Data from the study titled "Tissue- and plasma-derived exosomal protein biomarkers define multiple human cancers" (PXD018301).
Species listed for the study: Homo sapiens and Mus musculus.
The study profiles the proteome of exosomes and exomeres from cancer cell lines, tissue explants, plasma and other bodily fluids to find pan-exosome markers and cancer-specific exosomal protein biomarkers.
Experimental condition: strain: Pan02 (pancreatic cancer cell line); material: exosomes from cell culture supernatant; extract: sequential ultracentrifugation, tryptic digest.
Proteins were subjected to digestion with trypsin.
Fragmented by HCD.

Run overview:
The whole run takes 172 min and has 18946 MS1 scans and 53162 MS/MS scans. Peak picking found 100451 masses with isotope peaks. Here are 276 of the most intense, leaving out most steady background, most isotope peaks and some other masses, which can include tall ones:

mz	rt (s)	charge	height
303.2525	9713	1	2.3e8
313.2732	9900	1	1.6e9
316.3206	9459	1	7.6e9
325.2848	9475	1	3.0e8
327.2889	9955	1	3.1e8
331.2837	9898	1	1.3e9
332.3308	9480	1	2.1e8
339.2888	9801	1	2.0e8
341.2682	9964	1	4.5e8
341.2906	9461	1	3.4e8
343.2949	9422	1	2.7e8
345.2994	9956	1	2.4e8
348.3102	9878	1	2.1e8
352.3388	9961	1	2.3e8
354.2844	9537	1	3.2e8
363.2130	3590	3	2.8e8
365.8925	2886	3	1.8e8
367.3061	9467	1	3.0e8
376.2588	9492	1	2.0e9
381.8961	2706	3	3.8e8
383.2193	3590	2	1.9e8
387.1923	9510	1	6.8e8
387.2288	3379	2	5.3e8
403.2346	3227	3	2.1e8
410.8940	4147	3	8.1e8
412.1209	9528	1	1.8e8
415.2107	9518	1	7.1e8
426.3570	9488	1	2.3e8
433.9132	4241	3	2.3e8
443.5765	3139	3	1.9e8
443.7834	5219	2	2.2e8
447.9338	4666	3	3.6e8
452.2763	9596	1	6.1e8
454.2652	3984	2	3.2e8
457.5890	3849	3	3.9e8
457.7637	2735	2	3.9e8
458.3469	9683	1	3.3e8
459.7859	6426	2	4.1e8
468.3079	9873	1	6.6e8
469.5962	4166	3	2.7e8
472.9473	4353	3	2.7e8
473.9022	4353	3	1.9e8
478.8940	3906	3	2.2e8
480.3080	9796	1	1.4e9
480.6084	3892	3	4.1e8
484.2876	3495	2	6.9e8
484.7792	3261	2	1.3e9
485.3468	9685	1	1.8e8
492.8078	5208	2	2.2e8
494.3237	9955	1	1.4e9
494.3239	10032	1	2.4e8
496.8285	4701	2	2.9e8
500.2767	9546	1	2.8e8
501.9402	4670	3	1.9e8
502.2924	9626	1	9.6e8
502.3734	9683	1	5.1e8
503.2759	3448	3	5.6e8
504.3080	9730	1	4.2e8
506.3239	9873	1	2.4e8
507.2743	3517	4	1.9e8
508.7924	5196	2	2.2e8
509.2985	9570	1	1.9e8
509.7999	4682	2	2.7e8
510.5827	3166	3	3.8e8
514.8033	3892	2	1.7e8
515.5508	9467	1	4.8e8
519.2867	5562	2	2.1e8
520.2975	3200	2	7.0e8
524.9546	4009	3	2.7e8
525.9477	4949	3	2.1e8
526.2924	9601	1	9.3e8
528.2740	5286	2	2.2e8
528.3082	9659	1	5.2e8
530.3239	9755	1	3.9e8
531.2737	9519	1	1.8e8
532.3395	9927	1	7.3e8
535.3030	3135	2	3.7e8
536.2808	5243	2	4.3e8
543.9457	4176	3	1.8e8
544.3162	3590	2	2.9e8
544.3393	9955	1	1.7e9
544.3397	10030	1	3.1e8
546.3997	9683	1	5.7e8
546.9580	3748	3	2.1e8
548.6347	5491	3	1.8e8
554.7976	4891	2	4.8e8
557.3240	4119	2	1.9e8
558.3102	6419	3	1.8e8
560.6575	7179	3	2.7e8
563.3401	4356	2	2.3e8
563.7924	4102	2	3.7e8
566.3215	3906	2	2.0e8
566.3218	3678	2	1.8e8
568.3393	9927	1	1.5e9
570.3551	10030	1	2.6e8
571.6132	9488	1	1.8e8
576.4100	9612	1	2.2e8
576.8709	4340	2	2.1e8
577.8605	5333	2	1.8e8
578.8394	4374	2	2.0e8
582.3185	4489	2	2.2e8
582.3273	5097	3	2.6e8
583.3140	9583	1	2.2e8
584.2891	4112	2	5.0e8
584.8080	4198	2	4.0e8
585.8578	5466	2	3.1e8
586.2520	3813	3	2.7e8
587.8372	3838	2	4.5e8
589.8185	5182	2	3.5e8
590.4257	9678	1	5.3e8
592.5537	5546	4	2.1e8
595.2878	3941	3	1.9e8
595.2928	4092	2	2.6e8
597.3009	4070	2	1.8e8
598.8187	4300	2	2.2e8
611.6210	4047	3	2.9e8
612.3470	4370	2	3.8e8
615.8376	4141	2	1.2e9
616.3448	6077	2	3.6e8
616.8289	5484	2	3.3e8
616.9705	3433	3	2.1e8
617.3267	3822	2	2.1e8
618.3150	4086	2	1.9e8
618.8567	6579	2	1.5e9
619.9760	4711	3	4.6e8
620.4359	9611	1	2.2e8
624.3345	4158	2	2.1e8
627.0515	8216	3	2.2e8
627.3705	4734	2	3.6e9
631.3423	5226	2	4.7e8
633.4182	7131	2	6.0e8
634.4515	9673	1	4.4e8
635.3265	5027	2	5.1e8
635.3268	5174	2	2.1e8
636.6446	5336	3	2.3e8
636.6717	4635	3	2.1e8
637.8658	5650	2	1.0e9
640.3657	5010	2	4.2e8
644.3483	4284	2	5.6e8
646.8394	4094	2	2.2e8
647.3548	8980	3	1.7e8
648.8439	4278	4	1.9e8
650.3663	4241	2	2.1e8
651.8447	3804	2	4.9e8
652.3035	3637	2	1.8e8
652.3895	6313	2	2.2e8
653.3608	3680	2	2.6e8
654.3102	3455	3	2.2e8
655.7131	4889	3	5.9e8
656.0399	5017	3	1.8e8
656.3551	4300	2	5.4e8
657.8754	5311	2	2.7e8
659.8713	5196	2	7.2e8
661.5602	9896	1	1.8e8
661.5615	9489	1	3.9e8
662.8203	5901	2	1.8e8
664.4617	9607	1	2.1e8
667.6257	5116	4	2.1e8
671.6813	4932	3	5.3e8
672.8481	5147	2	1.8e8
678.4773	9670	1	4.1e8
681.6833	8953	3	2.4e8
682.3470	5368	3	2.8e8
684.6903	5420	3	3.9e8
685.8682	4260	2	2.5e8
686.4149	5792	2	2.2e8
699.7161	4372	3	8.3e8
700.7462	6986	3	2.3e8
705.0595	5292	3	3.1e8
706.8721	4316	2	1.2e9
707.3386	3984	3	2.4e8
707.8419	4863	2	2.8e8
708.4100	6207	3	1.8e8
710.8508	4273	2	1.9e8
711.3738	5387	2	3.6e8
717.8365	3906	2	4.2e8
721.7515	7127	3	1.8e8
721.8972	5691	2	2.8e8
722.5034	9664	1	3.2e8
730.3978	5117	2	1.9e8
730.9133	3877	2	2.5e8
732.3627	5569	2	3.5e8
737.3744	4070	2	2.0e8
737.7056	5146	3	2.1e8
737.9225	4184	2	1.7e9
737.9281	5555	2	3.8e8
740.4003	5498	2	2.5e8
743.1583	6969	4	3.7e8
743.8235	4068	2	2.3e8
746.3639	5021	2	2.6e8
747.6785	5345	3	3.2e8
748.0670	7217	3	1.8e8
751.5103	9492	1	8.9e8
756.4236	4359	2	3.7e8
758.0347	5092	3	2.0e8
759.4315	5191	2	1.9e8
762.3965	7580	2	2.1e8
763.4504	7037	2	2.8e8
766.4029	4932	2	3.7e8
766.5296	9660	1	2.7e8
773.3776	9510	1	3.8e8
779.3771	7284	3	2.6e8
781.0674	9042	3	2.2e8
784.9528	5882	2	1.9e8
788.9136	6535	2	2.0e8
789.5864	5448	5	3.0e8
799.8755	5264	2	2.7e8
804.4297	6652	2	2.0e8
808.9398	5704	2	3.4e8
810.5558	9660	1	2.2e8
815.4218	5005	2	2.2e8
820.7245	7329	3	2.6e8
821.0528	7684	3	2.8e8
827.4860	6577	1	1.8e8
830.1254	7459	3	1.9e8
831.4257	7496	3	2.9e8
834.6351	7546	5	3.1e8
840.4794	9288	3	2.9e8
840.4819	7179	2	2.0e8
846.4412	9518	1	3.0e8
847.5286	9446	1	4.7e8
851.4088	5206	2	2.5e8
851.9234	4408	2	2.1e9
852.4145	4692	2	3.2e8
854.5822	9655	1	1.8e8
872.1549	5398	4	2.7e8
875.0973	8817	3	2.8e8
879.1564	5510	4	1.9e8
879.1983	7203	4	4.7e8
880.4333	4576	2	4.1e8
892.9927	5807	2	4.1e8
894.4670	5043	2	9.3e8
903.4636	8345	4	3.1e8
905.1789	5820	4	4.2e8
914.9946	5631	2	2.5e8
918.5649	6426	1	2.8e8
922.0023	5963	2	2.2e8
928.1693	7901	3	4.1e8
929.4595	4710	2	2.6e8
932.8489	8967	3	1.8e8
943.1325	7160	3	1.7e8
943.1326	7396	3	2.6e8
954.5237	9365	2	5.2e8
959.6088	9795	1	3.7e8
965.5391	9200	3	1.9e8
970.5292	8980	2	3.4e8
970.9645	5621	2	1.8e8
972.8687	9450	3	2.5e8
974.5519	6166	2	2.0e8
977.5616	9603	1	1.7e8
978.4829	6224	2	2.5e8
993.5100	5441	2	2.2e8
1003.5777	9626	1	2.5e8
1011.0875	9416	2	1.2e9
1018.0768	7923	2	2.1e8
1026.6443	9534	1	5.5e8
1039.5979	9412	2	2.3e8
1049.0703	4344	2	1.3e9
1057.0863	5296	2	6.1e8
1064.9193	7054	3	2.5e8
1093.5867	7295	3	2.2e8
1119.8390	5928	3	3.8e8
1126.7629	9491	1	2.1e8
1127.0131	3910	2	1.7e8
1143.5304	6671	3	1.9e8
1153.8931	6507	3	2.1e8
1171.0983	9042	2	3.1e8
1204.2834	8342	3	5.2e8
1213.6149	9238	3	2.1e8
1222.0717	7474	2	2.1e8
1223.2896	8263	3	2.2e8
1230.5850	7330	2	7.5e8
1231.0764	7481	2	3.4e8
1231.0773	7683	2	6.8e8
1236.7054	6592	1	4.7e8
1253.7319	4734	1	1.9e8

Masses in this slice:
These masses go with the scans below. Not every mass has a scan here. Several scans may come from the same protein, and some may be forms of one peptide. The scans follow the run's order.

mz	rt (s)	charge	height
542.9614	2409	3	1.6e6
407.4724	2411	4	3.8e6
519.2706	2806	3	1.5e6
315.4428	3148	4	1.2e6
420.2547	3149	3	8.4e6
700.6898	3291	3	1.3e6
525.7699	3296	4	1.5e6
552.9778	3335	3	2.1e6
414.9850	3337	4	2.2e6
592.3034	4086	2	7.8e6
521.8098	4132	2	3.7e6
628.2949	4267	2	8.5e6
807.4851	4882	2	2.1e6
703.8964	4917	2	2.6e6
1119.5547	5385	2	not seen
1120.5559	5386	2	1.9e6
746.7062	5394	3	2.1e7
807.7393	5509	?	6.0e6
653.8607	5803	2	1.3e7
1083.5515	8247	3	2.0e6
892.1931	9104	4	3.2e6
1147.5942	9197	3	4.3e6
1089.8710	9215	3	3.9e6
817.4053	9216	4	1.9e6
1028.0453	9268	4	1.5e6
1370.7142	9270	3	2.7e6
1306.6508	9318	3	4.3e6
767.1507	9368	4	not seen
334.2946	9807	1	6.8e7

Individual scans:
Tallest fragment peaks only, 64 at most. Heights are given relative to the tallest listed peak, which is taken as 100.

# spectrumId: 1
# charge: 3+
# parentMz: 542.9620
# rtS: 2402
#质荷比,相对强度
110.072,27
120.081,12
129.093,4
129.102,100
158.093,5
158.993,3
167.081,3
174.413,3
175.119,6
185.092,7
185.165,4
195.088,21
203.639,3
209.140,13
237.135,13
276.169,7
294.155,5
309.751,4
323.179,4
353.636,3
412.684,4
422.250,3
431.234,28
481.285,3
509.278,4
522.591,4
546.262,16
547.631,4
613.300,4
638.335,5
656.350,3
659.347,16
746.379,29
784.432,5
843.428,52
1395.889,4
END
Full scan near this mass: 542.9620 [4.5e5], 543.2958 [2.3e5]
Peak annotations: 110.072 [immonium H]; 120.081 [immonium F]; 158.093 [y(1)-NH3]; 167.081 [int PS-H2O]; 175.119 [y(1)]; 185.092 [int PS]; 195.088 [int GH]; 209.140 [int HV-CO]; 237.135 [int HV]; 276.169 [int FK]; 294.155 [int GHV]; 323.179 [b(3)]; 422.250 [b(4)]; 431.234 [y(3)]; 481.285 [a(5)]; 509.278 [b(5)]; 546.262 [y(4)]; 638.335 [b(6)-H2O]; 656.350 [b(6)]; 659.347 [y(5)]; 746.379 [y(6)]; 843.428 [y(7)]
Candidate sequences: {"KGHVSFKPSLDQQR": 0.99}
Protein: Inter-alpha-trypsin inhibitor heavy chain H3 (Itih3, Q61704)

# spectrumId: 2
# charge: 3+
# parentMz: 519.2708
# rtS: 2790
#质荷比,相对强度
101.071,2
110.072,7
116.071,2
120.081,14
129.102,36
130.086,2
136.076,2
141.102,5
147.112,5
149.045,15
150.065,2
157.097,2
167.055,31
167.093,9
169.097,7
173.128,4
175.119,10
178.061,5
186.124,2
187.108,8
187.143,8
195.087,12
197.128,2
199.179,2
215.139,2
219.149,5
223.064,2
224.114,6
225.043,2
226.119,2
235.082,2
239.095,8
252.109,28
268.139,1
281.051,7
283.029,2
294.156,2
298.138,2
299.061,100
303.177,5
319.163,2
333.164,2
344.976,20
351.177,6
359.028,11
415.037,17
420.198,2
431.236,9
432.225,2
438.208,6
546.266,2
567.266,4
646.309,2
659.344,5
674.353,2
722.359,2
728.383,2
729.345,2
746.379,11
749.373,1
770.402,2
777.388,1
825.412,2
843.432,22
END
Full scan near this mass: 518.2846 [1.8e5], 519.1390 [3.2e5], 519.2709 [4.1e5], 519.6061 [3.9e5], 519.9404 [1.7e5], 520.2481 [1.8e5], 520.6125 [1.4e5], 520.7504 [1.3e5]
Against scan 1, this peptide measures about 71.07 Da lighter. Shared peaks include scan 1's y(1), y(3), y(4), y(5), y(6) and y(7). Shifted by that mass: scan 1's b(3) to 252.109 (b(2) here), b(4) to 351.177 (b(3) here), b(5) to 438.208 (b(4) here).
Peak annotations: 101.071 [immonium Q]; 110.072 [immonium H]; 120.081 [immonium F]; 175.119 [y(1)]; 224.114 [a(2)]; 252.109 [b(2)]; 303.177 [y(2)]; 333.164 [b(3)-H2O]; 351.177 [b(3)]; 420.198 [b(4)-H2O]; 431.236 [y(3)]; 438.208 [b(4)]; 546.266 [y(4)]; 567.266 [b(5)-H2O]; 659.344 [y(5)]; 729.345 [y(6)-NH3]; 746.379 [y(6)]; 843.432 [y(7)]
Candidate sequences: {"(cam)-GHVSFKPSLDQQR": 0.60, "GH(cam)VSFKPSLDQQR": 0.15}
The doubt is over which residue is modified.
Protein: Inter-alpha-trypsin inhibitor heavy chain H3 (Itih3, Q61704), if the peptide is right

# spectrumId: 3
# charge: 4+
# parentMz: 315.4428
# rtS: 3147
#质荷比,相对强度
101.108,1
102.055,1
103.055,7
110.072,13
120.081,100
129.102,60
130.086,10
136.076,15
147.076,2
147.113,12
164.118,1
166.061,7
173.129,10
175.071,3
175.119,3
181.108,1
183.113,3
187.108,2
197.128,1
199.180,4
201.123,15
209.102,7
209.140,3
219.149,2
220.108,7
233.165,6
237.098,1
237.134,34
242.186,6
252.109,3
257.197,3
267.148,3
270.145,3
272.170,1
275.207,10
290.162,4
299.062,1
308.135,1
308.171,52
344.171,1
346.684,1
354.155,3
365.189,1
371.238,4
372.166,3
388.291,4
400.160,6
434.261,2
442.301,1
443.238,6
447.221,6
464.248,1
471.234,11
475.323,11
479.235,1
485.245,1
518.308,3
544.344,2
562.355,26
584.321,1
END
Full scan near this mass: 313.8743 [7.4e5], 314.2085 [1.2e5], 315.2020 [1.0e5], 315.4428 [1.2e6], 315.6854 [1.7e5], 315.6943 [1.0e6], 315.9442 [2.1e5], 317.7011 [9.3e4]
Peak annotations: 101.108 [immonium K]; 110.072 [immonium H]; 129.102 [y(1)-H2O]; 130.086 [y(1)-NH3]; 136.076 [immonium Y]; 147.076 [int SS-CO]; 147.113 [y(1)]; 173.129 [int IS-CO]; 175.071 [int SS]; 181.108 [int HA-CO]; 183.113 [int IS-H2O]; 201.123 [int IS]; 209.102 [int HA]; 209.140 [a(2)]; 237.134 [b(2)]; 242.186 [int LK]; 257.197 [y(2)-H2O]; 275.207 [y(2)]; 290.162 [b(3)-H2O]; 308.171 [b(3)]; 372.166 [int HAY]; 388.291 [y(3)]; 443.238 [a(4)]; 471.234 [b(4)]; 475.323 [y(4)]; 544.344 [y(5)-H2O]; 562.355 [y(5)]; 584.321 [b(5)]
Candidate sequences: {"VHAYIISSLKK": 0.99}
Protein: EH domain-containing protein 1 (Ehd1, Q9WVK4) (or a close relative)

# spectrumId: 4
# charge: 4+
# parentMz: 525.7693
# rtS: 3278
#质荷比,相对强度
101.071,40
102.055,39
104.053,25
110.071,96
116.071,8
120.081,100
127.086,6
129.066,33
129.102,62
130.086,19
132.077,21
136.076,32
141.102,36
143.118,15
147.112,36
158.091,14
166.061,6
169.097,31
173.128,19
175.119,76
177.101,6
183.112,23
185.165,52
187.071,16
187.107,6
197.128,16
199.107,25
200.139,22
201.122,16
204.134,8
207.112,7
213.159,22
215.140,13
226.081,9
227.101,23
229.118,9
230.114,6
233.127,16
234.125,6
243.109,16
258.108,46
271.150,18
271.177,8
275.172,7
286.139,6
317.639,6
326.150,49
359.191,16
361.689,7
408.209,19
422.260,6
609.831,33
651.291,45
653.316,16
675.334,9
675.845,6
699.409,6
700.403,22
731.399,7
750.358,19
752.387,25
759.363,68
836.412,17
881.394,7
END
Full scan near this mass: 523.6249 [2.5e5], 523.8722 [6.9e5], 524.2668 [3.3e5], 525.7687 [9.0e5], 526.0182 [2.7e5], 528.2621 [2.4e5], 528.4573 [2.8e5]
Peak annotations: 101.071 [immonium Q]; 104.053 [immonium M]; 110.071 [immonium H]; 136.076 [immonium Y]; 158.091 [y(1)-NH3]; 175.119 [y(1)]; 271.150 [b(2)]; 271.177 [y(2)-NH3]; 317.639 [b(5)-NH3++]; 326.150 [b(5)++]; 408.209 [b(3)]; 422.260 [y(7)++]; 609.831 [y(10)++]; 651.291 [b(5)]; 750.358 [b(6)]; 881.394 [b(7)]
Candidate sequences: {"NRHQDVMPYDSNRVVLR via the M+1 peak": 0.90}
Protein: Tyrosine-protein phosphatase non-receptor type 23 (Ptpn23, Q6PB44)

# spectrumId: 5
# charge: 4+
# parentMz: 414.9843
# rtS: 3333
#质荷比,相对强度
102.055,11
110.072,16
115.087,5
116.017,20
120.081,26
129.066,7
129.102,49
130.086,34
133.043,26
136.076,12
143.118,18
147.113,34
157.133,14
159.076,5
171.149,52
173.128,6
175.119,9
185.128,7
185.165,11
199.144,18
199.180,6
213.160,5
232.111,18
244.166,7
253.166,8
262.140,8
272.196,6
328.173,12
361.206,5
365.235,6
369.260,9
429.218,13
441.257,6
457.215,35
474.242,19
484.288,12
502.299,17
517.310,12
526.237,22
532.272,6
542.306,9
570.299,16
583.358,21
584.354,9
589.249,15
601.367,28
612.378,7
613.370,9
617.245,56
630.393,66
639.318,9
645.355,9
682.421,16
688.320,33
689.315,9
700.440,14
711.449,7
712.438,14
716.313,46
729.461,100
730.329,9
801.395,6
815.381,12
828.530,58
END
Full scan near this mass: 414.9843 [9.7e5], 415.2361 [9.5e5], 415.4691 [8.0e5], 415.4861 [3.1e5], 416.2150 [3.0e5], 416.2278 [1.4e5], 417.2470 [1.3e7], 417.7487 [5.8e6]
Peak annotations: 102.055 [immonium E]; 129.102 [y(1)-H2O]; 130.086 [y(1)-NH3]; 133.043 [immonium C(cam)]; 143.118 [a(2)]; 147.113 [y(1)]; 262.140 [y(2)]; 328.173 [int GRN]; 361.206 [y(3)]; 365.235 [y(6)++]; 369.260 [int VIR]; 441.257 [b(4)]; 457.215 [int GRNE]; 484.288 [int IRVD]; 517.310 [y(4)]; 542.306 [a(5)]; 570.299 [b(5)]; 612.378 [y(5)-H2O]; 613.370 [y(5)-NH3]; 630.393 [y(5)]; 711.449 [y(6)-H2O]; 712.438 [y(6)-NH3]; 729.461 [y(6)]; 730.329 [b(6)]; 828.530 [y(7)]
Candidate sequences: {"IGRNEC(cam)VVVIRVDK": 0.99}
Protein: Eukaryotic translation initiation factor 2 subunit 1 (Eif2s1, Q6ZWX6)

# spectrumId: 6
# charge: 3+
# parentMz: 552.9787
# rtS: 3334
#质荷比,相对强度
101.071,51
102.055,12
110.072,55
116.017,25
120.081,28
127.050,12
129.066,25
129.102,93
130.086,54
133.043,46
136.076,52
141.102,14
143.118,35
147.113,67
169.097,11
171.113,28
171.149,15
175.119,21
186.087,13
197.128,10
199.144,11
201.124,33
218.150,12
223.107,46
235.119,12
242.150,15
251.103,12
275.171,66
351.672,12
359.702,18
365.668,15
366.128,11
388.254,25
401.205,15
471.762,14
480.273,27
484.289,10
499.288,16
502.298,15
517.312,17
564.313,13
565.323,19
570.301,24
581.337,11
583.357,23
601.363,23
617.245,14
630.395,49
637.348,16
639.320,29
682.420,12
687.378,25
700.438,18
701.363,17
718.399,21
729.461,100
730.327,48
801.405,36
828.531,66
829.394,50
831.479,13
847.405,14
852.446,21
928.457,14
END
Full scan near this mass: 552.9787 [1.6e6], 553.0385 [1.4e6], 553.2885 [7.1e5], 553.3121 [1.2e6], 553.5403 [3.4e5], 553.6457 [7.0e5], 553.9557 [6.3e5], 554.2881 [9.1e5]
The same neutral mass as scan 5, at another charge and at about the same time. The peaks in common include scan 5's b(5), b(6), y(1), y(4), y(5), y(6) and y(7).
Peak annotations: 102.055 [immonium E]; 129.102 [y(1)-H2O]; 130.086 [y(1)-NH3]; 133.043 [immonium C(cam)]; 143.118 [a(2)]; 147.113 [y(1)]; 171.113 [b(2)]; 365.668 [b(6)++]; 484.289 [int IRVD]; 517.312 [y(4)]; 570.301 [b(5)]; 630.395 [y(5)]; 729.461 [y(6)]; 730.327 [b(6)]; 801.405 [a(7)]; 828.531 [y(7)]; 829.394 [b(7)]; 928.457 [b(8)]
Candidate sequences: {"IGRNEC(cam)VVVIRVDK": 0.99}
Protein: Eukaryotic translation initiation factor 2 subunit 1 (Eif2s1, Q6ZWX6)

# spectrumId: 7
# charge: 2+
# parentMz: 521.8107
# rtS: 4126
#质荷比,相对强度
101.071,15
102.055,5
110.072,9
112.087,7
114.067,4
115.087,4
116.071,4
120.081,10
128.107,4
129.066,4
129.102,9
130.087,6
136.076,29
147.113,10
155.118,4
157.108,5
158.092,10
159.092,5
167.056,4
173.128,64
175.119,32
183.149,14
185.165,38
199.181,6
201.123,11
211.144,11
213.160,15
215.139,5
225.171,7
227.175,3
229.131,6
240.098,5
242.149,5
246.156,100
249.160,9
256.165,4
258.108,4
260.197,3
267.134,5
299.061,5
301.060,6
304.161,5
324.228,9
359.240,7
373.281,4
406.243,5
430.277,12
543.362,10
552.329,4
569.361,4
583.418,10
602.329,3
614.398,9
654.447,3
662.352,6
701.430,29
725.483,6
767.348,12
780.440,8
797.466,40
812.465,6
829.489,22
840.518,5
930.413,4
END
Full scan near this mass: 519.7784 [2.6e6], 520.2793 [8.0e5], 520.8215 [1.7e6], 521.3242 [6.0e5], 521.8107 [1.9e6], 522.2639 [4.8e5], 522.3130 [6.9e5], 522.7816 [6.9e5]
Peak annotations: 112.087 [immonium R-NH3]; 157.108 [y(1)-H2O]; 158.092 [y(1)-NH3]; 159.092 [immonium W]; 175.119 [y(1)]; 229.131 [y(2)-NH3]; 246.156 [y(2)]; 552.329 [b(4)-NH3]; 569.361 [b(4)]; 780.440 [b(6)-NH3]; 797.466 [b(6)]
Candidate sequences: {"RILWIDAR": 0.90}
Protein: Prolow-density lipoprotein receptor-related protein 1 (Lrp1, Q91ZX7)
Probably mixed in: VLQSALAAIR, 2+, precursor 521.32. Ions: 213.160 [b(2)]; 359.240 [y(3)]; 430.277 [y(4)]; 543.362 [y(5)]; 614.398 [y(6)]; 701.430 [y(7)]; 829.489 [y(8)]

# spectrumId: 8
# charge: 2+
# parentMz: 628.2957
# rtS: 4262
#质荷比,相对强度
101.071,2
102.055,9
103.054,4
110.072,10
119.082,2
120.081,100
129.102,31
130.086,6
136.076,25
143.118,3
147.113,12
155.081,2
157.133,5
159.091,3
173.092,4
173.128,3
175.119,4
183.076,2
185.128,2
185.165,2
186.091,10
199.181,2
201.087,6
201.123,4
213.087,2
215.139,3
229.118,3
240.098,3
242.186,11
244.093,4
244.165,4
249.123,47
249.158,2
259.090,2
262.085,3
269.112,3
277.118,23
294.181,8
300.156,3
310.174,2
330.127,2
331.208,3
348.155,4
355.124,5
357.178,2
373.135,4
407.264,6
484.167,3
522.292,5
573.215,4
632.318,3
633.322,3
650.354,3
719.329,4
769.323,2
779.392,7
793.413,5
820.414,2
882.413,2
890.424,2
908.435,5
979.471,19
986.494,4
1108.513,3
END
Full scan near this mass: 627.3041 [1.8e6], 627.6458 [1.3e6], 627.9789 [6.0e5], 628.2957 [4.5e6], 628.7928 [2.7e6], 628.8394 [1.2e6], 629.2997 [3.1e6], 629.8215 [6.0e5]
Peak annotations: 101.071 [immonium Q]; 102.055 [immonium E]; 120.081 [immonium F]; 129.102 [y(1)-H2O]; 130.086 [y(1)-NH3]; 147.113 [y(1)]; 173.092 [int EA-CO]; 183.076 [int EA-H2O]; 201.087 [int EA]; 201.123 [int DL-CO]; 229.118 [int DL]; 244.093 [int QD]; 249.123 [a(2)]; 259.090 [int EE]; 277.118 [b(2)]; 294.181 [y(2)]; 330.127 [int EAE]; 348.155 [b(3)]; 355.124 [int EQD-H2O]; 357.178 [int QDL]; 373.135 [int EQD]; 407.264 [y(3)]; 522.292 [y(4)]; 633.322 [y(5)-NH3]; 650.354 [y(5)]; 779.392 [y(6)]; 890.424 [y(7)-H2O]; 908.435 [y(7)]; 979.471 [y(8)]; 1108.513 [y(9)]
Candidate sequences: {"FEAEEQDLFK": 0.99}
Protein: EH domain-containing protein 1 (Ehd1, Q9WVK4)

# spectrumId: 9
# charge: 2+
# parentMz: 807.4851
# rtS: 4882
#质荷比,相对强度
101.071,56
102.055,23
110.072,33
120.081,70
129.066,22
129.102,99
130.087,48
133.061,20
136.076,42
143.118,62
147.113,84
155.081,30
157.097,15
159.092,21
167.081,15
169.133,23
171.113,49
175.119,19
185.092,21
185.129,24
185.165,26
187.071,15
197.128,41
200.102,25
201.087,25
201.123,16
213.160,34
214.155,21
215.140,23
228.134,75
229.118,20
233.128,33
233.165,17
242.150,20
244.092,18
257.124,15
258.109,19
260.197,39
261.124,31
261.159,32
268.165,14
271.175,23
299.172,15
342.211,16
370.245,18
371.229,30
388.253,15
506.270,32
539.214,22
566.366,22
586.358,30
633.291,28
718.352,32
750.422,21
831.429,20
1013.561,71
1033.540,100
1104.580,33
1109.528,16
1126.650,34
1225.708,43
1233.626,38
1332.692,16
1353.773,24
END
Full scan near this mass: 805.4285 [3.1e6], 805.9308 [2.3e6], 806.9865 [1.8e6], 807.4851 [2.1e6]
Peak annotations: 101.071 [immonium Q]; 102.055 [immonium E]; 129.102 [y(1)-H2O]; 130.087 [y(1)-NH3]; 147.113 [y(1)]; 185.165 [a(2)]; 213.160 [b(2)]; 260.197 [y(2)]; 370.245 [y(3)-H2O]; 371.229 [y(3)-NH3]; 388.253 [y(3)]; 1013.561 [b(9)]; 1126.650 [b(10)]; 1225.708 [b(11)]; 1353.773 [b(12)]
Candidate sequences: {"IVVTRSEIDLVQIK via the M+1 peak": 0.90}
Protein: Annexin A7 (Anxa7, Q07076)

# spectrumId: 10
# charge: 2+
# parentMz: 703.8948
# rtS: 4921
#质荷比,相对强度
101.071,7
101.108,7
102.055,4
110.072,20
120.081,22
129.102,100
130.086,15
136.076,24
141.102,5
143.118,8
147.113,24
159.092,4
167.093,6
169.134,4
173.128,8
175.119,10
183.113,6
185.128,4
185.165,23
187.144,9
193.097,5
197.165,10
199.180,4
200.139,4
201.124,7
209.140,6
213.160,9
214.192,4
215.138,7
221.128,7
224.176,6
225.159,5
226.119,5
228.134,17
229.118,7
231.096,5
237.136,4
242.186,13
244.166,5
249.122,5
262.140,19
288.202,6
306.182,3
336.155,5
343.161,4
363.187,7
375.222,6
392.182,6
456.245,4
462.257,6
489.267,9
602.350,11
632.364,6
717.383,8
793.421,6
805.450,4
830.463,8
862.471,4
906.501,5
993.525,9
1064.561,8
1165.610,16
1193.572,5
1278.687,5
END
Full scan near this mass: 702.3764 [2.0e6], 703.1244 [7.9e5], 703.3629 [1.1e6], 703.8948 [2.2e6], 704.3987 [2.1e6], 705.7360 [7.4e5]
Peak annotations: 101.108 [a(1)]; 129.102 [y(1)-H2O]; 130.086 [y(1)-NH3]; 136.076 [immonium Y]; 147.113 [y(1)]; 214.192 [a(2)]; 224.176 [b(2)-H2O]; 225.159 [b(2)-NH3]; 242.186 [b(2)]; 262.140 [y(2)]; 336.155 [int TAY]; 343.161 [int DLN]; 375.222 [y(3)]; 392.182 [int YLD]; 456.245 [int LDLN]; 489.267 [y(4)]; 602.350 [y(5)]; 717.383 [y(6)]; 805.450 [b(7)]; 830.463 [y(7)]; 993.525 [y(8)]; 1064.561 [y(9)]; 1165.610 [y(10)]; 1278.687 [y(11)]
Candidate sequences: {"KLTAYLDLNLDK": 0.99}
Protein: Integral membrane protein 2B (Itm2b, O89051)

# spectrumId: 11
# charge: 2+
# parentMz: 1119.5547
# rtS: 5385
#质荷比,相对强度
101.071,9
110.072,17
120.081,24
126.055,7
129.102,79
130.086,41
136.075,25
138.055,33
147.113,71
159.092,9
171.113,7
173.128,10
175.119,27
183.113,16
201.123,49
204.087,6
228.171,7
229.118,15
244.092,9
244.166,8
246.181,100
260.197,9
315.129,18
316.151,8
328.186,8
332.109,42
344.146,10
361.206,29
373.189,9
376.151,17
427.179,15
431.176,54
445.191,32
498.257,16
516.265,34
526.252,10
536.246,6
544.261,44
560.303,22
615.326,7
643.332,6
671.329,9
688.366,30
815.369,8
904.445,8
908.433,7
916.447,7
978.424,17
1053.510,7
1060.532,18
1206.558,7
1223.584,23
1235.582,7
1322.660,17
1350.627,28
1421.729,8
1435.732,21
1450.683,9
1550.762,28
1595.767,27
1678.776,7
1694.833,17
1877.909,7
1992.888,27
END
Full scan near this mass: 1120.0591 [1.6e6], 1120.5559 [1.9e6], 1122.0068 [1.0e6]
Peak annotations: 101.071 [immonium Q]; 129.102 [y(1)-H2O]; 130.086 [y(1)-NH3]; 136.075 [immonium Y]; 147.113 [y(1)]; 173.128 [a(2)]; 183.113 [b(2)-H2O]; 201.123 [b(2)]; 228.171 [y(2)-H2O]; 229.118 [int DL]; 244.092 [int DQ]; 246.181 [y(2)]; 315.129 [int DQA]; 316.151 [b(3)]; 328.186 [int DLV]; 332.109 [int TDD]; 344.146 [int DDL]; 361.206 [y(3)]; 373.189 [int LVC(cam)]; 431.176 [b(4)]; 445.191 [int TDDL]; 516.265 [a(5)]; 526.252 [b(5)-H2O]; 536.246 [int YRTD]; 544.261 [b(5)]; 560.303 [y(5)]; 643.332 [b(6)]; 671.329 [y(6)-NH3]; 688.366 [y(6)]; 904.445 [y(8)]; 916.447 [b(8)]; 1060.532 [y(9)]; 1206.558 [y(10)-NH3]; 1223.584 [y(10)]; 1322.660 [y(11)]; 1435.732 [b(12)]; 1550.762 [b(13)]; 1595.767 [y(13)]; 1694.833 [y(14)]; 1877.909 [b(16)]
Candidate sequences: {"VTDDLVC(cam)LVYRTDQAQDVK": 0.99}
Protein: Signal recognition particle 9 kDa protein (Srp9, P49962)

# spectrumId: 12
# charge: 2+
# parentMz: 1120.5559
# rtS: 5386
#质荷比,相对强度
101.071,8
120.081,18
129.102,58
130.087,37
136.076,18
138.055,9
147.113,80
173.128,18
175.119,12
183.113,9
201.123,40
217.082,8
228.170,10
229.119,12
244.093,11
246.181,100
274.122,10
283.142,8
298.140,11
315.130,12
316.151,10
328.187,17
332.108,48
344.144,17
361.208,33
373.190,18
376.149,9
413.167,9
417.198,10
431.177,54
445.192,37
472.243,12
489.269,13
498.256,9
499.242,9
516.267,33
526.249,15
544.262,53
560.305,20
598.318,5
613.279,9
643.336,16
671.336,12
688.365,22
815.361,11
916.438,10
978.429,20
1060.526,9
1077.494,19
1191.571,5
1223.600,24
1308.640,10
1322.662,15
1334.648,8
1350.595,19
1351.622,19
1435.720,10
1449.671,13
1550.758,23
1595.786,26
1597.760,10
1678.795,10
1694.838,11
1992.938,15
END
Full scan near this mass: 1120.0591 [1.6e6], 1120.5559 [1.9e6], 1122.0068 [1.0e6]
Peak annotations: 101.071 [immonium Q]; 129.102 [y(1)-H2O]; 130.087 [y(1)-NH3]; 136.076 [immonium Y]; 147.113 [y(1)]; 173.128 [a(2)]; 183.113 [b(2)-H2O]; 201.123 [b(2)]; 217.082 [int TD]; 228.170 [y(2)-H2O]; 229.119 [int DL]; 244.093 [int DQ]; 246.181 [y(2)]; 274.122 [int C(cam)L]; 298.140 [b(3)-H2O]; 315.130 [int DQA]; 316.151 [b(3)]; 328.187 [int DLV]; 332.108 [int TDD]; 344.144 [int DDL]; 361.208 [y(3)]; 373.190 [int LVC(cam)]; 413.167 [b(4)-H2O]; 431.177 [b(4)]; 445.192 [int TDDL]; 472.243 [y(4)-NH3]; 489.269 [y(4)]; 516.267 [a(5)]; 526.249 [b(5)-H2O]; 544.262 [b(5)]; 560.305 [y(5)]; 643.336 [b(6)]; 671.336 [y(6)-NH3]; 688.365 [y(6)]; 916.438 [b(8)]; 1060.526 [y(9)]; 1223.600 [y(10)]; 1322.662 [y(11)]; 1435.720 [b(12)]; 1550.758 [b(13)]; 1595.786 [y(13)]; 1678.795 [b(14)]; 1694.838 [y(14)]; 1992.938 [b(17)]
Candidate sequences: {"VTDDLVC(cam)LVYRTDQAQDVK via the M+2 peak": 0.99}
Protein: Signal recognition particle 9 kDa protein (Srp9, P49962)

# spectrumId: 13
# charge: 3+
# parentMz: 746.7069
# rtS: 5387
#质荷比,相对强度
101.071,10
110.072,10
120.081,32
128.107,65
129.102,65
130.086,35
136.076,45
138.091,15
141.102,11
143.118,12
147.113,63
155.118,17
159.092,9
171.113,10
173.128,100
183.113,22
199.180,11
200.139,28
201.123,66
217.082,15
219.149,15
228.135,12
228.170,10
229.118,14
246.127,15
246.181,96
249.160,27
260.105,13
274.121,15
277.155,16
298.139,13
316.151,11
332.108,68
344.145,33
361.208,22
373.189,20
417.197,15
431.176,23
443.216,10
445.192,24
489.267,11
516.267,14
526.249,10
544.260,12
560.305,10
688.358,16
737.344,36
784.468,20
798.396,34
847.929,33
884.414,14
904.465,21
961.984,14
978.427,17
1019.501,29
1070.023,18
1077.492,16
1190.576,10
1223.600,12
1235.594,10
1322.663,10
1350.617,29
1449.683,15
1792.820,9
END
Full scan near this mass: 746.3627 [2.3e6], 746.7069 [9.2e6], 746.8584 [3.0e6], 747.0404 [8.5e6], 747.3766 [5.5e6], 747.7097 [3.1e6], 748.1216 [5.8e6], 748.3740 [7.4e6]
Same neutral mass as scan 11, in a different charge state and at about the same time. Recurring here: that scan's b(5), y(1), y(2), y(3), y(5), y(6), y(10) and y(11).
Peak annotations: 101.071 [immonium Q]; 129.102 [y(1)-H2O]; 130.086 [y(1)-NH3]; 136.076 [immonium Y]; 147.113 [y(1)]; 173.128 [a(2)]; 183.113 [b(2)-H2O]; 201.123 [b(2)]; 217.082 [int TD]; 228.170 [y(2)-H2O]; 229.118 [int DL]; 246.127 [int C(cam)L-CO]; 246.181 [y(2)]; 260.105 [int VC(cam)]; 274.121 [int C(cam)L]; 298.139 [b(3)-H2O]; 316.151 [b(3)]; 332.108 [int TDD]; 344.145 [int DDL]; 361.208 [y(3)]; 373.189 [int LVC(cam)]; 431.176 [b(4)]; 443.216 [int DDLV]; 445.192 [int TDDL]; 489.267 [y(4)]; 516.267 [a(5)]; 526.249 [b(5)-H2O]; 544.260 [b(5)]; 560.305 [y(5)]; 688.358 [y(6)]; 798.396 [y(13)++]; 847.929 [y(14)++]; 904.465 [y(15)++]; 961.984 [y(16)++]; 1019.501 [y(17)++]; 1070.023 [y(18)++]; 1223.600 [y(10)]; 1322.663 [y(11)]
Candidate sequences: {"VTDDLVC(cam)LVYRTDQAQDVK": 0.99}
Protein: Signal recognition particle 9 kDa protein (Srp9, P49962)

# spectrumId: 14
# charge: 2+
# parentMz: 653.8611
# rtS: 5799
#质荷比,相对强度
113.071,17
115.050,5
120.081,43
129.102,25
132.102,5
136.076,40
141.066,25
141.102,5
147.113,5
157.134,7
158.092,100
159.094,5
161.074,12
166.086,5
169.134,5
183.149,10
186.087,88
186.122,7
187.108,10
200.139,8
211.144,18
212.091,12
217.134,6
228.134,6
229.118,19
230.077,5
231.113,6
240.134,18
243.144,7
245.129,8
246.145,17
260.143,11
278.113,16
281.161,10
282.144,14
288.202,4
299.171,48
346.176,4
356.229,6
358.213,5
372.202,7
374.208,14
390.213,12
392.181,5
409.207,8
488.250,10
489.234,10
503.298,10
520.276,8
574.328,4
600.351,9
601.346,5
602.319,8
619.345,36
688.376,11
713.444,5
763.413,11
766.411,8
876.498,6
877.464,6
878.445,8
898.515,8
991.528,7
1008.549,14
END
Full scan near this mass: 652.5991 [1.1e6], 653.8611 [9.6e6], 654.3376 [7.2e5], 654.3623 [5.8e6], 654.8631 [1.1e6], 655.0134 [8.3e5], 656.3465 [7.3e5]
Peak annotations: 115.050 [int GG]; 120.081 [immonium F]; 132.102 [y(1)]; 136.076 [immonium Y]; 158.092 [a(2)]; 159.094 [a(2) isotope]; 183.149 [int PL-CO]; 186.087 [b(2)]; 186.122 [int GK]; 211.144 [int PL]; 217.134 [int FP-CO]; 228.134 [y(2)-H2O]; 229.118 [y(2)-NH3]; 243.144 [int GGK]; 245.129 [int FP]; 246.145 [y(2)]; 278.113 [int YN]; 281.161 [b(3)-H2O]; 282.144 [b(3)-NH3]; 299.171 [b(3)]; 356.229 [int IGGK]; 358.213 [int FPL]; 374.208 [int PLY]; 390.213 [int GGKF]; 392.181 [y(3)-NH3]; 409.207 [y(3)]; 488.250 [int PLYN]; 602.319 [y(5)-NH3]; 619.345 [y(5)]; 688.376 [b(7)]; 766.411 [y(6)]; 898.515 [b(9)]; 991.528 [y(9)-NH3]; 1008.549 [y(9)]
Candidate sequences: {"NAIGGKFPLYNL": 0.99}
Protein: Inter-alpha-trypsin inhibitor heavy chain H3 (Itih3, Q61704)

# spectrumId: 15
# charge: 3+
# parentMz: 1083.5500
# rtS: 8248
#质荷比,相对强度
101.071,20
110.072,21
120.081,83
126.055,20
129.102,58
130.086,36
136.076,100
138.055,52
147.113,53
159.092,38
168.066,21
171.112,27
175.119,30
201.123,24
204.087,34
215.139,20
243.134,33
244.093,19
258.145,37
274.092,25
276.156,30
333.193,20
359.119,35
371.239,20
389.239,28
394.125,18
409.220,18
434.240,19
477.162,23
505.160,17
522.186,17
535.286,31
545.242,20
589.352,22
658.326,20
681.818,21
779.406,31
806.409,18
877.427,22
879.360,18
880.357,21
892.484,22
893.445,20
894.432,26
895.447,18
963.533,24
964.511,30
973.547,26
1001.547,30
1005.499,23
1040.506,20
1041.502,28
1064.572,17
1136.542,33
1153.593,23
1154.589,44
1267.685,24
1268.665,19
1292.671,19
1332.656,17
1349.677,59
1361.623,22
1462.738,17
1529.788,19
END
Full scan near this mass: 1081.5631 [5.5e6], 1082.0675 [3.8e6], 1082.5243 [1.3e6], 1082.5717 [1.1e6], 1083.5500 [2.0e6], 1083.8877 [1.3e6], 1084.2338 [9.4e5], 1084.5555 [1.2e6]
Peak annotations: 101.071 [immonium Q]; 120.081 [immonium F]; 175.119 [y(1)]; 877.427 [y(8)]; 973.547 [a(9)]; 1001.547 [b(9)]; 1005.499 [y(9)]; 1136.542 [y(10)]
Candidate sequences: {"ERASFITPVPGGVGPMTVAMLMQSTVESAQR via the M+1 peak": 0.60}
Protein: C-1-tetrahydrofolate synthase, cytoplasmic (Mthfd1, Q922D8), if the peptide is right

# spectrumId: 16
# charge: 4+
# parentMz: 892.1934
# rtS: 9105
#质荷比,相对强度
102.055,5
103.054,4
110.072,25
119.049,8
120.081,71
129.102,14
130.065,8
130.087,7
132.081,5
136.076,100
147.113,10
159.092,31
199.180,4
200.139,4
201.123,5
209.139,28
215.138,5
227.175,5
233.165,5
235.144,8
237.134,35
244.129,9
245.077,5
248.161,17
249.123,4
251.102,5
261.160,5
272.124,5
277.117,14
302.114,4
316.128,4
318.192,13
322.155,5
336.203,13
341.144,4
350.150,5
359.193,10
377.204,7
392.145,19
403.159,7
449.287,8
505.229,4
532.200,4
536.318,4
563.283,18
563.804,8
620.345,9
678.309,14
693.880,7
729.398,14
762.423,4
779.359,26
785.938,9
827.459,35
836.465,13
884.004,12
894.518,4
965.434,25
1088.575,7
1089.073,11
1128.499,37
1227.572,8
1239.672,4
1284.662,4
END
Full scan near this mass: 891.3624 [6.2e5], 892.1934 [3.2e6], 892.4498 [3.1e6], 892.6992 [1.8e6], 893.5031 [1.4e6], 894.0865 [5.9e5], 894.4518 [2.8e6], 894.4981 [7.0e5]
Peak annotations: 102.055 [immonium E]; 110.072 [immonium H]; 120.081 [immonium F]; 129.102 [y(1)-H2O]; 130.087 [y(1)-NH3]; 136.076 [immonium Y]; 147.113 [y(1)]; 159.092 [immonium W]; 201.123 [int LS]; 209.139 [a(2)]; 215.138 [int LT]; 233.165 [int IF-CO]; 237.134 [b(2)]; 245.077 [int ED]; 248.161 [y(2)]; 249.123 [int FE-CO]; 261.160 [int IF]; 277.117 [int FE]; 302.114 [int DW]; 316.128 [int WE]; 318.192 [b(3)-H2O]; 322.155 [int YW-CO]; 336.203 [b(3)]; 350.150 [int YW]; 359.193 [y(3)-H2O]; 377.204 [y(3)]; 392.145 [int FED]; 403.159 [int WTD]; 449.287 [b(4)]; 505.229 [int LFED]; 532.200 [int TDWE]; 536.318 [b(5)]; 563.283 [y(4)]; 563.804 [b(10)++]; 620.345 [b(11)++]; 678.309 [y(5)]; 693.880 [b(12)++]; 729.398 [b(13)++]; 779.359 [y(6)]; 785.938 [b(14)++]; 827.459 [b(15)-H2O++]; 836.465 [b(15)++]; 884.004 [b(16)-H2O++]; 965.434 [y(7)]; 1088.575 [b(19)++]; 1089.073 [b(19)++ isotope]; 1128.499 [y(8)]; 1227.572 [y(9)]
Candidate sequences: {"HVVLSQDIPHIFALTLFEDYVYWTDWETK": 0.99}
Protein: Prolow-density lipoprotein receptor-related protein 1 (Lrp1, Q91ZX7)

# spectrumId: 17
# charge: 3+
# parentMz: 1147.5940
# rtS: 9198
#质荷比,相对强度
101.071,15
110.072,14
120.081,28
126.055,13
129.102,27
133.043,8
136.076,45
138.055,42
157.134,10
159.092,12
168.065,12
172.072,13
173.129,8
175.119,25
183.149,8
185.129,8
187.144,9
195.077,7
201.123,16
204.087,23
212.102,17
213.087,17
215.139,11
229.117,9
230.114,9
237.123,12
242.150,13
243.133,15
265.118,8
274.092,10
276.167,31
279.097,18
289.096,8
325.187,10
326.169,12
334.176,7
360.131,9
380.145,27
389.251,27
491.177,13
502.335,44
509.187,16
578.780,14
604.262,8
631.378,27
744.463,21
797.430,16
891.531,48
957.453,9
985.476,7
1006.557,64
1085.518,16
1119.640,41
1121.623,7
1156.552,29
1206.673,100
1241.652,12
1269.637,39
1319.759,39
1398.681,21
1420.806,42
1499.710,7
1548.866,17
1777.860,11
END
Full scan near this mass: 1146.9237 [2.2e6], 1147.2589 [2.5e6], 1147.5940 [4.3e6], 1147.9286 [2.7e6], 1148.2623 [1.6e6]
Peak annotations: 101.071 [immonium Q]; 120.081 [immonium F]; 133.043 [immonium C(cam)]; 136.076 [immonium Y]; 157.134 [int AI-CO]; 172.072 [b(2)]; 173.129 [int LS-CO]; 175.119 [y(1)]; 185.129 [int AI]; 187.144 [int TL-CO]; 201.123 [int LS]; 212.102 [int QT-H2O]; 215.139 [int TL]; 229.117 [int DL]; 230.114 [int QT]; 237.123 [int TY-CO]; 242.150 [int LQ]; 243.133 [int IE]; 265.118 [int TY]; 276.167 [y(2)]; 279.097 [int YD]; 289.096 [int C(cam)Q]; 360.131 [int C(cam)QA]; 380.145 [int TYD]; 389.251 [y(3)]; 502.335 [y(4)]; 509.187 [int ETYD]; 578.780 [b(11)++]; 631.378 [y(5)]; 744.463 [y(6)]; 797.430 [b(8)]; 891.531 [y(7)]; 957.453 [b(9)]; 1006.557 [y(8)]; 1085.518 [b(10)]; 1119.640 [y(9)]; 1156.552 [b(11)]; 1206.673 [y(10)]; 1241.652 [y(21)++]; 1269.637 [b(12)]; 1319.759 [y(11)]; 1398.681 [b(13)]; 1420.806 [y(12)]; 1548.866 [y(13)]
Candidate sequences: {"GNLGADRIC(cam)QAIETYDLQTLSLDFLELLTR via the M+2 peak": 0.99}
Protein: Formin-like protein 1 (Fmnl1, Q9JL26)

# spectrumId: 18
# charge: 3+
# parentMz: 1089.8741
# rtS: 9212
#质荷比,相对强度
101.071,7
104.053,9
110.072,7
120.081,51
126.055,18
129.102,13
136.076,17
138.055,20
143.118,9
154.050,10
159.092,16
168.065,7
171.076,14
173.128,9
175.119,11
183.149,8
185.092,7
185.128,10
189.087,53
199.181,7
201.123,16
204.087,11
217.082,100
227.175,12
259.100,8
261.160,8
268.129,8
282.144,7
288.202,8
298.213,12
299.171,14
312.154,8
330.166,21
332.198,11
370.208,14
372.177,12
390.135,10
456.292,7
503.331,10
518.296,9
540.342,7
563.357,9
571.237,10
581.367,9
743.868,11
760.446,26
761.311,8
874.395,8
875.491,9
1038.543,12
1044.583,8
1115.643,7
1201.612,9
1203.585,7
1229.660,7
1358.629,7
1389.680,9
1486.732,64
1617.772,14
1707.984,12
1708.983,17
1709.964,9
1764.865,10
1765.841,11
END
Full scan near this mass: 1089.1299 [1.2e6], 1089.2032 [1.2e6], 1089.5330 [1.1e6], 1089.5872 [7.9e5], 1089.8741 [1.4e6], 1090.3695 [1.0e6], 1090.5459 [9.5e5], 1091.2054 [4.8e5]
Peak annotations: 104.053 [immonium M]; 120.081 [immonium F]; 129.102 [y(1)-H2O]; 136.076 [immonium Y]; 159.092 [immonium W]; 173.128 [int LS-CO]; 185.092 [int PS]; 185.128 [int LA]; 189.087 [a(2)]; 199.181 [int LI-CO]; 201.123 [int LS]; 217.082 [b(2)]; 227.175 [int LI]; 261.160 [int LF]; 298.213 [int ILA]; 312.154 [b(3)-H2O]; 330.166 [b(3)]; 332.198 [int ALF]; 372.177 [int EEL]; 390.135 [int MEE]; 503.331 [y(4)]; 571.237 [b(6)-NH3]; 743.868 [y(12)++]; 760.446 [y(6)]; 1038.543 [y(8)]; 1389.680 [y(11)]; 1486.732 [y(12)]; 1617.772 [y(13)]
Candidate sequences: {"SELSGNMEELILALFMPSTYYDAWSLRK via the M+3 peak": 0.85}
Protein: Annexin A7 (Anxa7, Q07076)

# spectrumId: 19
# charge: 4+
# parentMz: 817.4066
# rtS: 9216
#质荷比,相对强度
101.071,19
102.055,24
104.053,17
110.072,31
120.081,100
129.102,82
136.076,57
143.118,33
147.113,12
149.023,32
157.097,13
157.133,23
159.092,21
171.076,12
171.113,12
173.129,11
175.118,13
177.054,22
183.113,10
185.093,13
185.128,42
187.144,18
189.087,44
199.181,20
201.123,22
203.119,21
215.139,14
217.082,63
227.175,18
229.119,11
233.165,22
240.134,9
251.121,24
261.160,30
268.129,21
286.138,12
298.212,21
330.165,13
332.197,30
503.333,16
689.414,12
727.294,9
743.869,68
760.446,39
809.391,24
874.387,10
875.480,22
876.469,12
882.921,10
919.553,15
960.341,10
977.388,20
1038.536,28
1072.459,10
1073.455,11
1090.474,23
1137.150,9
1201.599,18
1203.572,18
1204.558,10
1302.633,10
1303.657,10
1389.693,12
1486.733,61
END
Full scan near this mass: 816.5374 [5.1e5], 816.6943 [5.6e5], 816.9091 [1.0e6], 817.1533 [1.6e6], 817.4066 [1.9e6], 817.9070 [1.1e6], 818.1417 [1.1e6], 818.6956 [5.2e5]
Peak annotations: 102.055 [immonium E]; 104.053 [immonium M]; 120.081 [immonium F]; 129.102 [y(1)-H2O]; 136.076 [immonium Y]; 147.113 [y(1)]; 157.097 [int PS-CO]; 157.133 [int LA-CO]; 159.092 [immonium W]; 173.129 [int LS-CO]; 183.113 [int LS-H2O]; 185.093 [int PS]; 185.128 [int LA]; 189.087 [a(2)]; 199.181 [int LI-CO]; 201.123 [int LS]; 217.082 [b(2)]; 227.175 [int LI]; 233.165 [int LF-CO]; 261.160 [int LF]; 268.129 [int PST-H2O]; 286.138 [int PST]; 298.212 [int ILA]; 330.165 [b(3)]; 332.197 [int ALF]; 503.333 [y(4)]; 689.414 [y(5)]; 727.294 [int PSTYYD]; 743.869 [y(12)++]; 760.446 [y(6)]; 809.391 [y(13)++]; 875.480 [y(7)]; 882.921 [y(14)++]; 977.388 [b(9)]; 1038.536 [y(8)]; 1072.459 [b(10)-H2O]; 1073.455 [b(10)-NH3]; 1090.474 [b(10)]; 1201.599 [y(9)]; 1389.693 [y(11)]; 1486.733 [y(12)]
Candidate sequences: {"SELSGNMEELILALFMPSTYYDAWSLRK via the M+2 peak": 0.99}
Protein: Annexin A7 (Anxa7, Q07076)

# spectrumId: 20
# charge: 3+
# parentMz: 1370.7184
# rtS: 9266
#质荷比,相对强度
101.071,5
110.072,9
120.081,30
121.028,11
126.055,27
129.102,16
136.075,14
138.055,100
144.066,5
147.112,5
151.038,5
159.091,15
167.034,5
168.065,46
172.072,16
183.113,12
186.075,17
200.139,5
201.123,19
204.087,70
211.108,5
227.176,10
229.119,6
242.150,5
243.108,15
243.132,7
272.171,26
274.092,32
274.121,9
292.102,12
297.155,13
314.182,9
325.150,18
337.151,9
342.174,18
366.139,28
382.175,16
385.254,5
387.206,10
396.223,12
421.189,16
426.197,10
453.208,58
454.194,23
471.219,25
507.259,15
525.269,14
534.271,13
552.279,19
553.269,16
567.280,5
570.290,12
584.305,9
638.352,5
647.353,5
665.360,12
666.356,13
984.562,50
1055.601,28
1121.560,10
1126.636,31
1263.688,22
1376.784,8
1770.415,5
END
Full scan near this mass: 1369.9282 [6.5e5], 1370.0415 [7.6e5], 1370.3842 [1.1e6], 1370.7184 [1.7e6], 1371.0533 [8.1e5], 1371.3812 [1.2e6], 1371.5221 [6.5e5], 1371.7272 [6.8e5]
Peak annotations: 101.071 [immonium Q]; 110.072 [immonium H]; 120.081 [immonium F]; 201.123 [a(2)]; 211.108 [b(2)-H2O]; 229.119 [b(2)]; 243.108 [int GNA]; 272.171 [y(2)]; 342.174 [int VGNA]; 382.175 [b(4)-H2O]; 385.254 [y(3)]; 387.206 [int C(cam)LL]; 421.189 [int LFC(cam)]; 453.208 [b(5)-H2O]; 454.194 [b(5)-NH3]; 471.219 [b(5)]; 534.271 [int LFC(cam)L]; 552.279 [b(6)-H2O]; 553.269 [b(6)-NH3]; 570.290 [b(6)]; 665.360 [b(7)-H2O]; 666.356 [b(7)-NH3]; 984.562 [y(8)]; 1055.601 [y(9)]; 1126.636 [y(10)]; 1263.688 [y(11)]; 1376.784 [y(12)]
Candidate sequences: {"EVGNAVLFC(cam)LLIEQSLSLEEVC(cam)DLLHAAPFQNILPR via the M+2 peak": 0.80, "EVGNAVLFC(cam)LLIEQ(deam)SLSLEEVC(cam)DLLHAAPFQNILPR via the M+1 peak": 0.10}
Deamidation and a 13C precursor both add about 1 Da.
Protein: Cytoplasmic FMR1-interacting protein 1 (Cyfip1, Q7TMB8)

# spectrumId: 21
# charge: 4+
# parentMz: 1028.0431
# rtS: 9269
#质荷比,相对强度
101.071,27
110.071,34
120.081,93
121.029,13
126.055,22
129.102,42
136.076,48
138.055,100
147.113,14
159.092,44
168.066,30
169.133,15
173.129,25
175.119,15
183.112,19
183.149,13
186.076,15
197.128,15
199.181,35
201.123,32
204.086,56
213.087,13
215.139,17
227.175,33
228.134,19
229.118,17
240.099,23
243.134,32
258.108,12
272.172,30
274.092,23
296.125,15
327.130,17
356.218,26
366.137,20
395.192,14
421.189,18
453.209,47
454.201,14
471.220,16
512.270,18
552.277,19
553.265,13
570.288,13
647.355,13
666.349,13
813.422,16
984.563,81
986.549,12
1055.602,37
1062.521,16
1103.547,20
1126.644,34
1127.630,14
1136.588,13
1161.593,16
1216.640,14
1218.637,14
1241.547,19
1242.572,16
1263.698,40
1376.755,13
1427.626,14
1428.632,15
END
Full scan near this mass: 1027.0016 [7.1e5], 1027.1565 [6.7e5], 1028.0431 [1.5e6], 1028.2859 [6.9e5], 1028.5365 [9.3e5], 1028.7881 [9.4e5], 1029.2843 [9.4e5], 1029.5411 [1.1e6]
Peak annotations: 101.071 [immonium Q]; 110.071 [immonium H]; 120.081 [immonium F]; 175.119 [y(1)]; 201.123 [a(2)]; 229.118 [b(2)]; 272.172 [y(2)]; 356.218 [int LIE]; 421.189 [int LFC(cam)]; 453.209 [b(5)-H2O]; 471.220 [b(5)]; 552.277 [b(6)-H2O]; 553.265 [b(6)-NH3]; 570.288 [b(6)]; 666.349 [b(7)-NH3]; 813.422 [b(8)-NH3]; 984.563 [y(8)]; 1055.602 [y(9)]; 1103.547 [b(10)]; 1126.644 [y(10)]; 1161.593 [y(20)++]; 1216.640 [b(11)]; 1263.698 [y(11)]
Candidate sequences: {"EVGNAVLFC(cam)LLIEQSLSLEEVC(cam)DLLHAAPFQNILPR via the M+1 peak": 0.90}
Protein: Cytoplasmic FMR1-interacting protein 1 (Cyfip1, Q7TMB8)

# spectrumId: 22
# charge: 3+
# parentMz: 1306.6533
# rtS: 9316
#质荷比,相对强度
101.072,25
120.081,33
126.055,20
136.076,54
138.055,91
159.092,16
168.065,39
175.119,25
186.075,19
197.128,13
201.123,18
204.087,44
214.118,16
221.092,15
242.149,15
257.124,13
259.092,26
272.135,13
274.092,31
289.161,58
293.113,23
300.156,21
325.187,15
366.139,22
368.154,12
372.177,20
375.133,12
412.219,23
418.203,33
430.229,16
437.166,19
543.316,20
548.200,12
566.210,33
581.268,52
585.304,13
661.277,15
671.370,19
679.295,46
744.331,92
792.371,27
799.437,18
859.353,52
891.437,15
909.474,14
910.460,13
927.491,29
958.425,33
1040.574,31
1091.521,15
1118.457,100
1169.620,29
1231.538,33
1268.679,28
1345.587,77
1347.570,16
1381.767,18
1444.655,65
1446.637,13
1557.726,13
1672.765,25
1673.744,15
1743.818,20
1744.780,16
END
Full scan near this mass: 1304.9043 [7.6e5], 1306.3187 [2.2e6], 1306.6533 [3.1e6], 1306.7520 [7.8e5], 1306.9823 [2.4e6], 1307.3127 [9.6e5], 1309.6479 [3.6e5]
Peak annotations: 101.072 [immonium Q]; 136.076 [immonium Y]; 175.119 [y(1)]; 197.128 [b(2)-H2O]; 201.123 [int SL]; 214.118 [int VN]; 221.092 [int GY]; 242.149 [int LQ]; 257.124 [int QQ]; 259.092 [int EE]; 272.135 [y(2)-NH3]; 289.161 [y(2)]; 293.113 [int YE]; 300.156 [int LAD]; 325.187 [b(3)-H2O]; 372.177 [int EEL]; 375.133 [int C(cam)VD]; 412.219 [b(4)-H2O]; 418.203 [y(3)]; 430.229 [b(4)]; 437.166 [int SGYE]; 543.316 [b(5)]; 581.268 [y(4)]; 671.370 [b(6)]; 744.331 [y(5)]; 799.437 [b(7)]; 859.353 [y(6)]; 909.474 [b(8)-H2O]; 910.460 [b(8)-NH3]; 927.491 [b(8)]; 958.425 [y(7)]; 1040.574 [b(9)]; 1118.457 [y(8)]; 1169.620 [b(10)]; 1231.538 [y(9)]; 1268.679 [b(11)]; 1345.587 [y(10)]; 1381.767 [b(12)]; 1444.655 [y(11)]; 1557.726 [y(12)]; 1672.765 [y(13)]; 1743.818 [y(14)]
Candidate sequences: {"ITQSLQQQLEVISGYEELLADIVNLC(cam)VDYYENR via the M+2 peak": 0.99}
Protein: Cytoplasmic FMR1-interacting protein 1 (Cyfip1, Q7TMB8)

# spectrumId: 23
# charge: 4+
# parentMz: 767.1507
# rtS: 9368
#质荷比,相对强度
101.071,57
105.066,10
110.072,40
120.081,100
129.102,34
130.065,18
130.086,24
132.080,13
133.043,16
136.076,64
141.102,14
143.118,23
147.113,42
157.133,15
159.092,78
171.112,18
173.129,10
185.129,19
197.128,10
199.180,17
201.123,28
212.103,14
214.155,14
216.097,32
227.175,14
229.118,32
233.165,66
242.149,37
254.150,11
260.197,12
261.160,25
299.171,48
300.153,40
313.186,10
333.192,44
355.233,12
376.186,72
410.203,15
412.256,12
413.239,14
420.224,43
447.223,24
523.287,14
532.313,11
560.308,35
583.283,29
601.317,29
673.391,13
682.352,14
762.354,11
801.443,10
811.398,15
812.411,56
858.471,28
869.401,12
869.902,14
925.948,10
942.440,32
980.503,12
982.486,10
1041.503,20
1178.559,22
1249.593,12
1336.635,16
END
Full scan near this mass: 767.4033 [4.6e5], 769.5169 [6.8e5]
Peak annotations: 101.071 [immonium Q]; 110.072 [immonium H]; 120.081 [immonium F]; 129.102 [y(1)-H2O]; 130.086 [y(1)-NH3]; 136.076 [immonium Y]; 143.118 [int GL-CO]; 147.113 [y(1)]; 157.133 [int LA-CO]; 159.092 [immonium W]; 171.112 [int GL]; 173.129 [int LS-CO]; 185.129 [int LA]; 199.180 [int LL-CO]; 201.123 [int LS]; 214.155 [int LQ-CO]; 216.097 [int SQ]; 227.175 [int LL]; 229.118 [int DL]; 233.165 [a(2)]; 242.149 [int LQ]; 261.160 [b(2)]; 299.171 [int LQG]; 300.153 [int DLA]; 313.186 [int ALQ]; 333.192 [y(2)]; 355.233 [int LQL]; 376.186 [b(3)]; 412.256 [int LQGL]; 413.239 [int DLAL]; 420.224 [y(3)]; 447.223 [int FDLA]; 532.313 [a(5)]; 560.308 [b(5)]; 583.283 [y(4)]; 673.391 [b(6)]; 682.352 [y(5)]; 801.443 [b(7)]; 811.398 [y(6)]; 858.471 [b(8)]; 869.401 [y(14)++]; 869.902 [y(14)++ isotope]; 925.948 [y(15)++]; 942.440 [y(7)]; 982.486 [y(16)++]; 1041.503 [y(8)]; 1178.559 [y(9)]; 1249.593 [y(10)]; 1336.635 [y(11)]
Candidate sequences: {"LFDLALQGLQLLSQWSAHVMEVYSWK via the M+3 peak": 0.95}
Protein: Cytoplasmic FMR1-interacting protein 1 (Cyfip1, Q7TMB8)

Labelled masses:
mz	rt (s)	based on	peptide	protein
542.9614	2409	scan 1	KGHVSFKPSLDQQR	Itih3
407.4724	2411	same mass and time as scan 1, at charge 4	KGHVSFKPSLDQQR	Itih3
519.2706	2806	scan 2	(cam)-GHVSFKPSLDQQR (uncertain)	Itih3, if the peptide is right
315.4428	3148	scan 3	VHAYIISSLKK	Ehd1 (or a close relative)
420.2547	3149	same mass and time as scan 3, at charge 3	VHAYIISSLKK	Ehd1 (or a close relative)
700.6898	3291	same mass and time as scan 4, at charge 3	NRHQDVMPYDSNRVVLR via the M+1 peak	Ptpn23
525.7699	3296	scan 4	NRHQDVMPYDSNRVVLR via the M+1 peak	Ptpn23
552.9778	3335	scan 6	IGRNEC(cam)VVVIRVDK	Eif2s1
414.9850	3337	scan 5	IGRNEC(cam)VVVIRVDK	Eif2s1
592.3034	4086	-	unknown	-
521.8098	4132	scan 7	RILWIDAR	Lrp1
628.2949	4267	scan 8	FEAEEQDLFK	Ehd1
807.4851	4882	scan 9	IVVTRSEIDLVQIK via the M+1 peak	Anxa7
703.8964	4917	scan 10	KLTAYLDLNLDK	Itm2b
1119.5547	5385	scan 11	VTDDLVC(cam)LVYRTDQAQDVK	Srp9
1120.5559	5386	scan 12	VTDDLVC(cam)LVYRTDQAQDVK via the M+2 peak	Srp9
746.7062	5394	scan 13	VTDDLVC(cam)LVYRTDQAQDVK	Srp9
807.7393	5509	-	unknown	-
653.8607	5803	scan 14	NAIGGKFPLYNL	Itih3
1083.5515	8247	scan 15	ERASFITPVPGGVGPMTVAMLMQSTVESAQR via the M+1 peak (uncertain)	Mthfd1, if the peptide is right
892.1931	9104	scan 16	HVVLSQDIPHIFALTLFEDYVYWTDWETK	Lrp1
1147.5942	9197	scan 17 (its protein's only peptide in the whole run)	GNLGADRIC(cam)QAIETYDLQTLSLDFLELLTR via the M+2 peak	Fmnl1 (rests on one peptide)
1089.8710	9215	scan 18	SELSGNMEELILALFMPSTYYDAWSLRK via the M+3 peak	Anxa7
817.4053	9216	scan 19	SELSGNMEELILALFMPSTYYDAWSLRK via the M+2 peak	Anxa7
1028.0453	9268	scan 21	EVGNAVLFC(cam)LLIEQSLSLEEVC(cam)DLLHAAPFQNILPR via the M+1 peak	Cyfip1
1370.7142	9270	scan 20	EVGNAVLFC(cam)LLIEQSLSLEEVC(cam)DLLHAAPFQNILPR via the M+2 peak (uncertain)	Cyfip1
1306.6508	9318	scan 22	ITQSLQQQLEVISGYEELLADIVNLC(cam)VDYYENR via the M+2 peak	Cyfip1
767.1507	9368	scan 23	LFDLALQGLQLLSQWSAHVMEVYSWK via the M+3 peak	Cyfip1
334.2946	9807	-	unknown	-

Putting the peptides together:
- Scans 1 and 14: 2 peptides of Inter-alpha-trypsin inhibitor heavy chain H3 (Itih3, Q61704). These scans cover residues 221-234 and 414-425 of its 889 residues. Scan 2 may belong here too.
- Scans 3 and 8: 2 peptides of EH domain-containing protein 1 (Ehd1, Q9WVK4). These scans cover residues 271-280 and 306-316 of its 534 residues. 1 of the peptides could also come from a close relative.
- Scans 7 and 16: 2 peptides of Prolow-density lipoprotein receptor-related protein 1 (Lrp1, Q91ZX7). These scans cover residues 1448-1455 and 3225-3253 of its 4545 residues.
- Scans 9, 18 and 19: 2 peptides of Annexin A7 (Anxa7, Q07076). These scans cover residues 216-243 and 417-430 of its 463 residues.
- Scans 20, 21, 22 and 23: 3 peptides of Cytoplasmic FMR1-interacting protein 1 (Cyfip1, Q7TMB8). These scans cover residues 220-252, 390-415 and 999-1034 of its 1253 residues.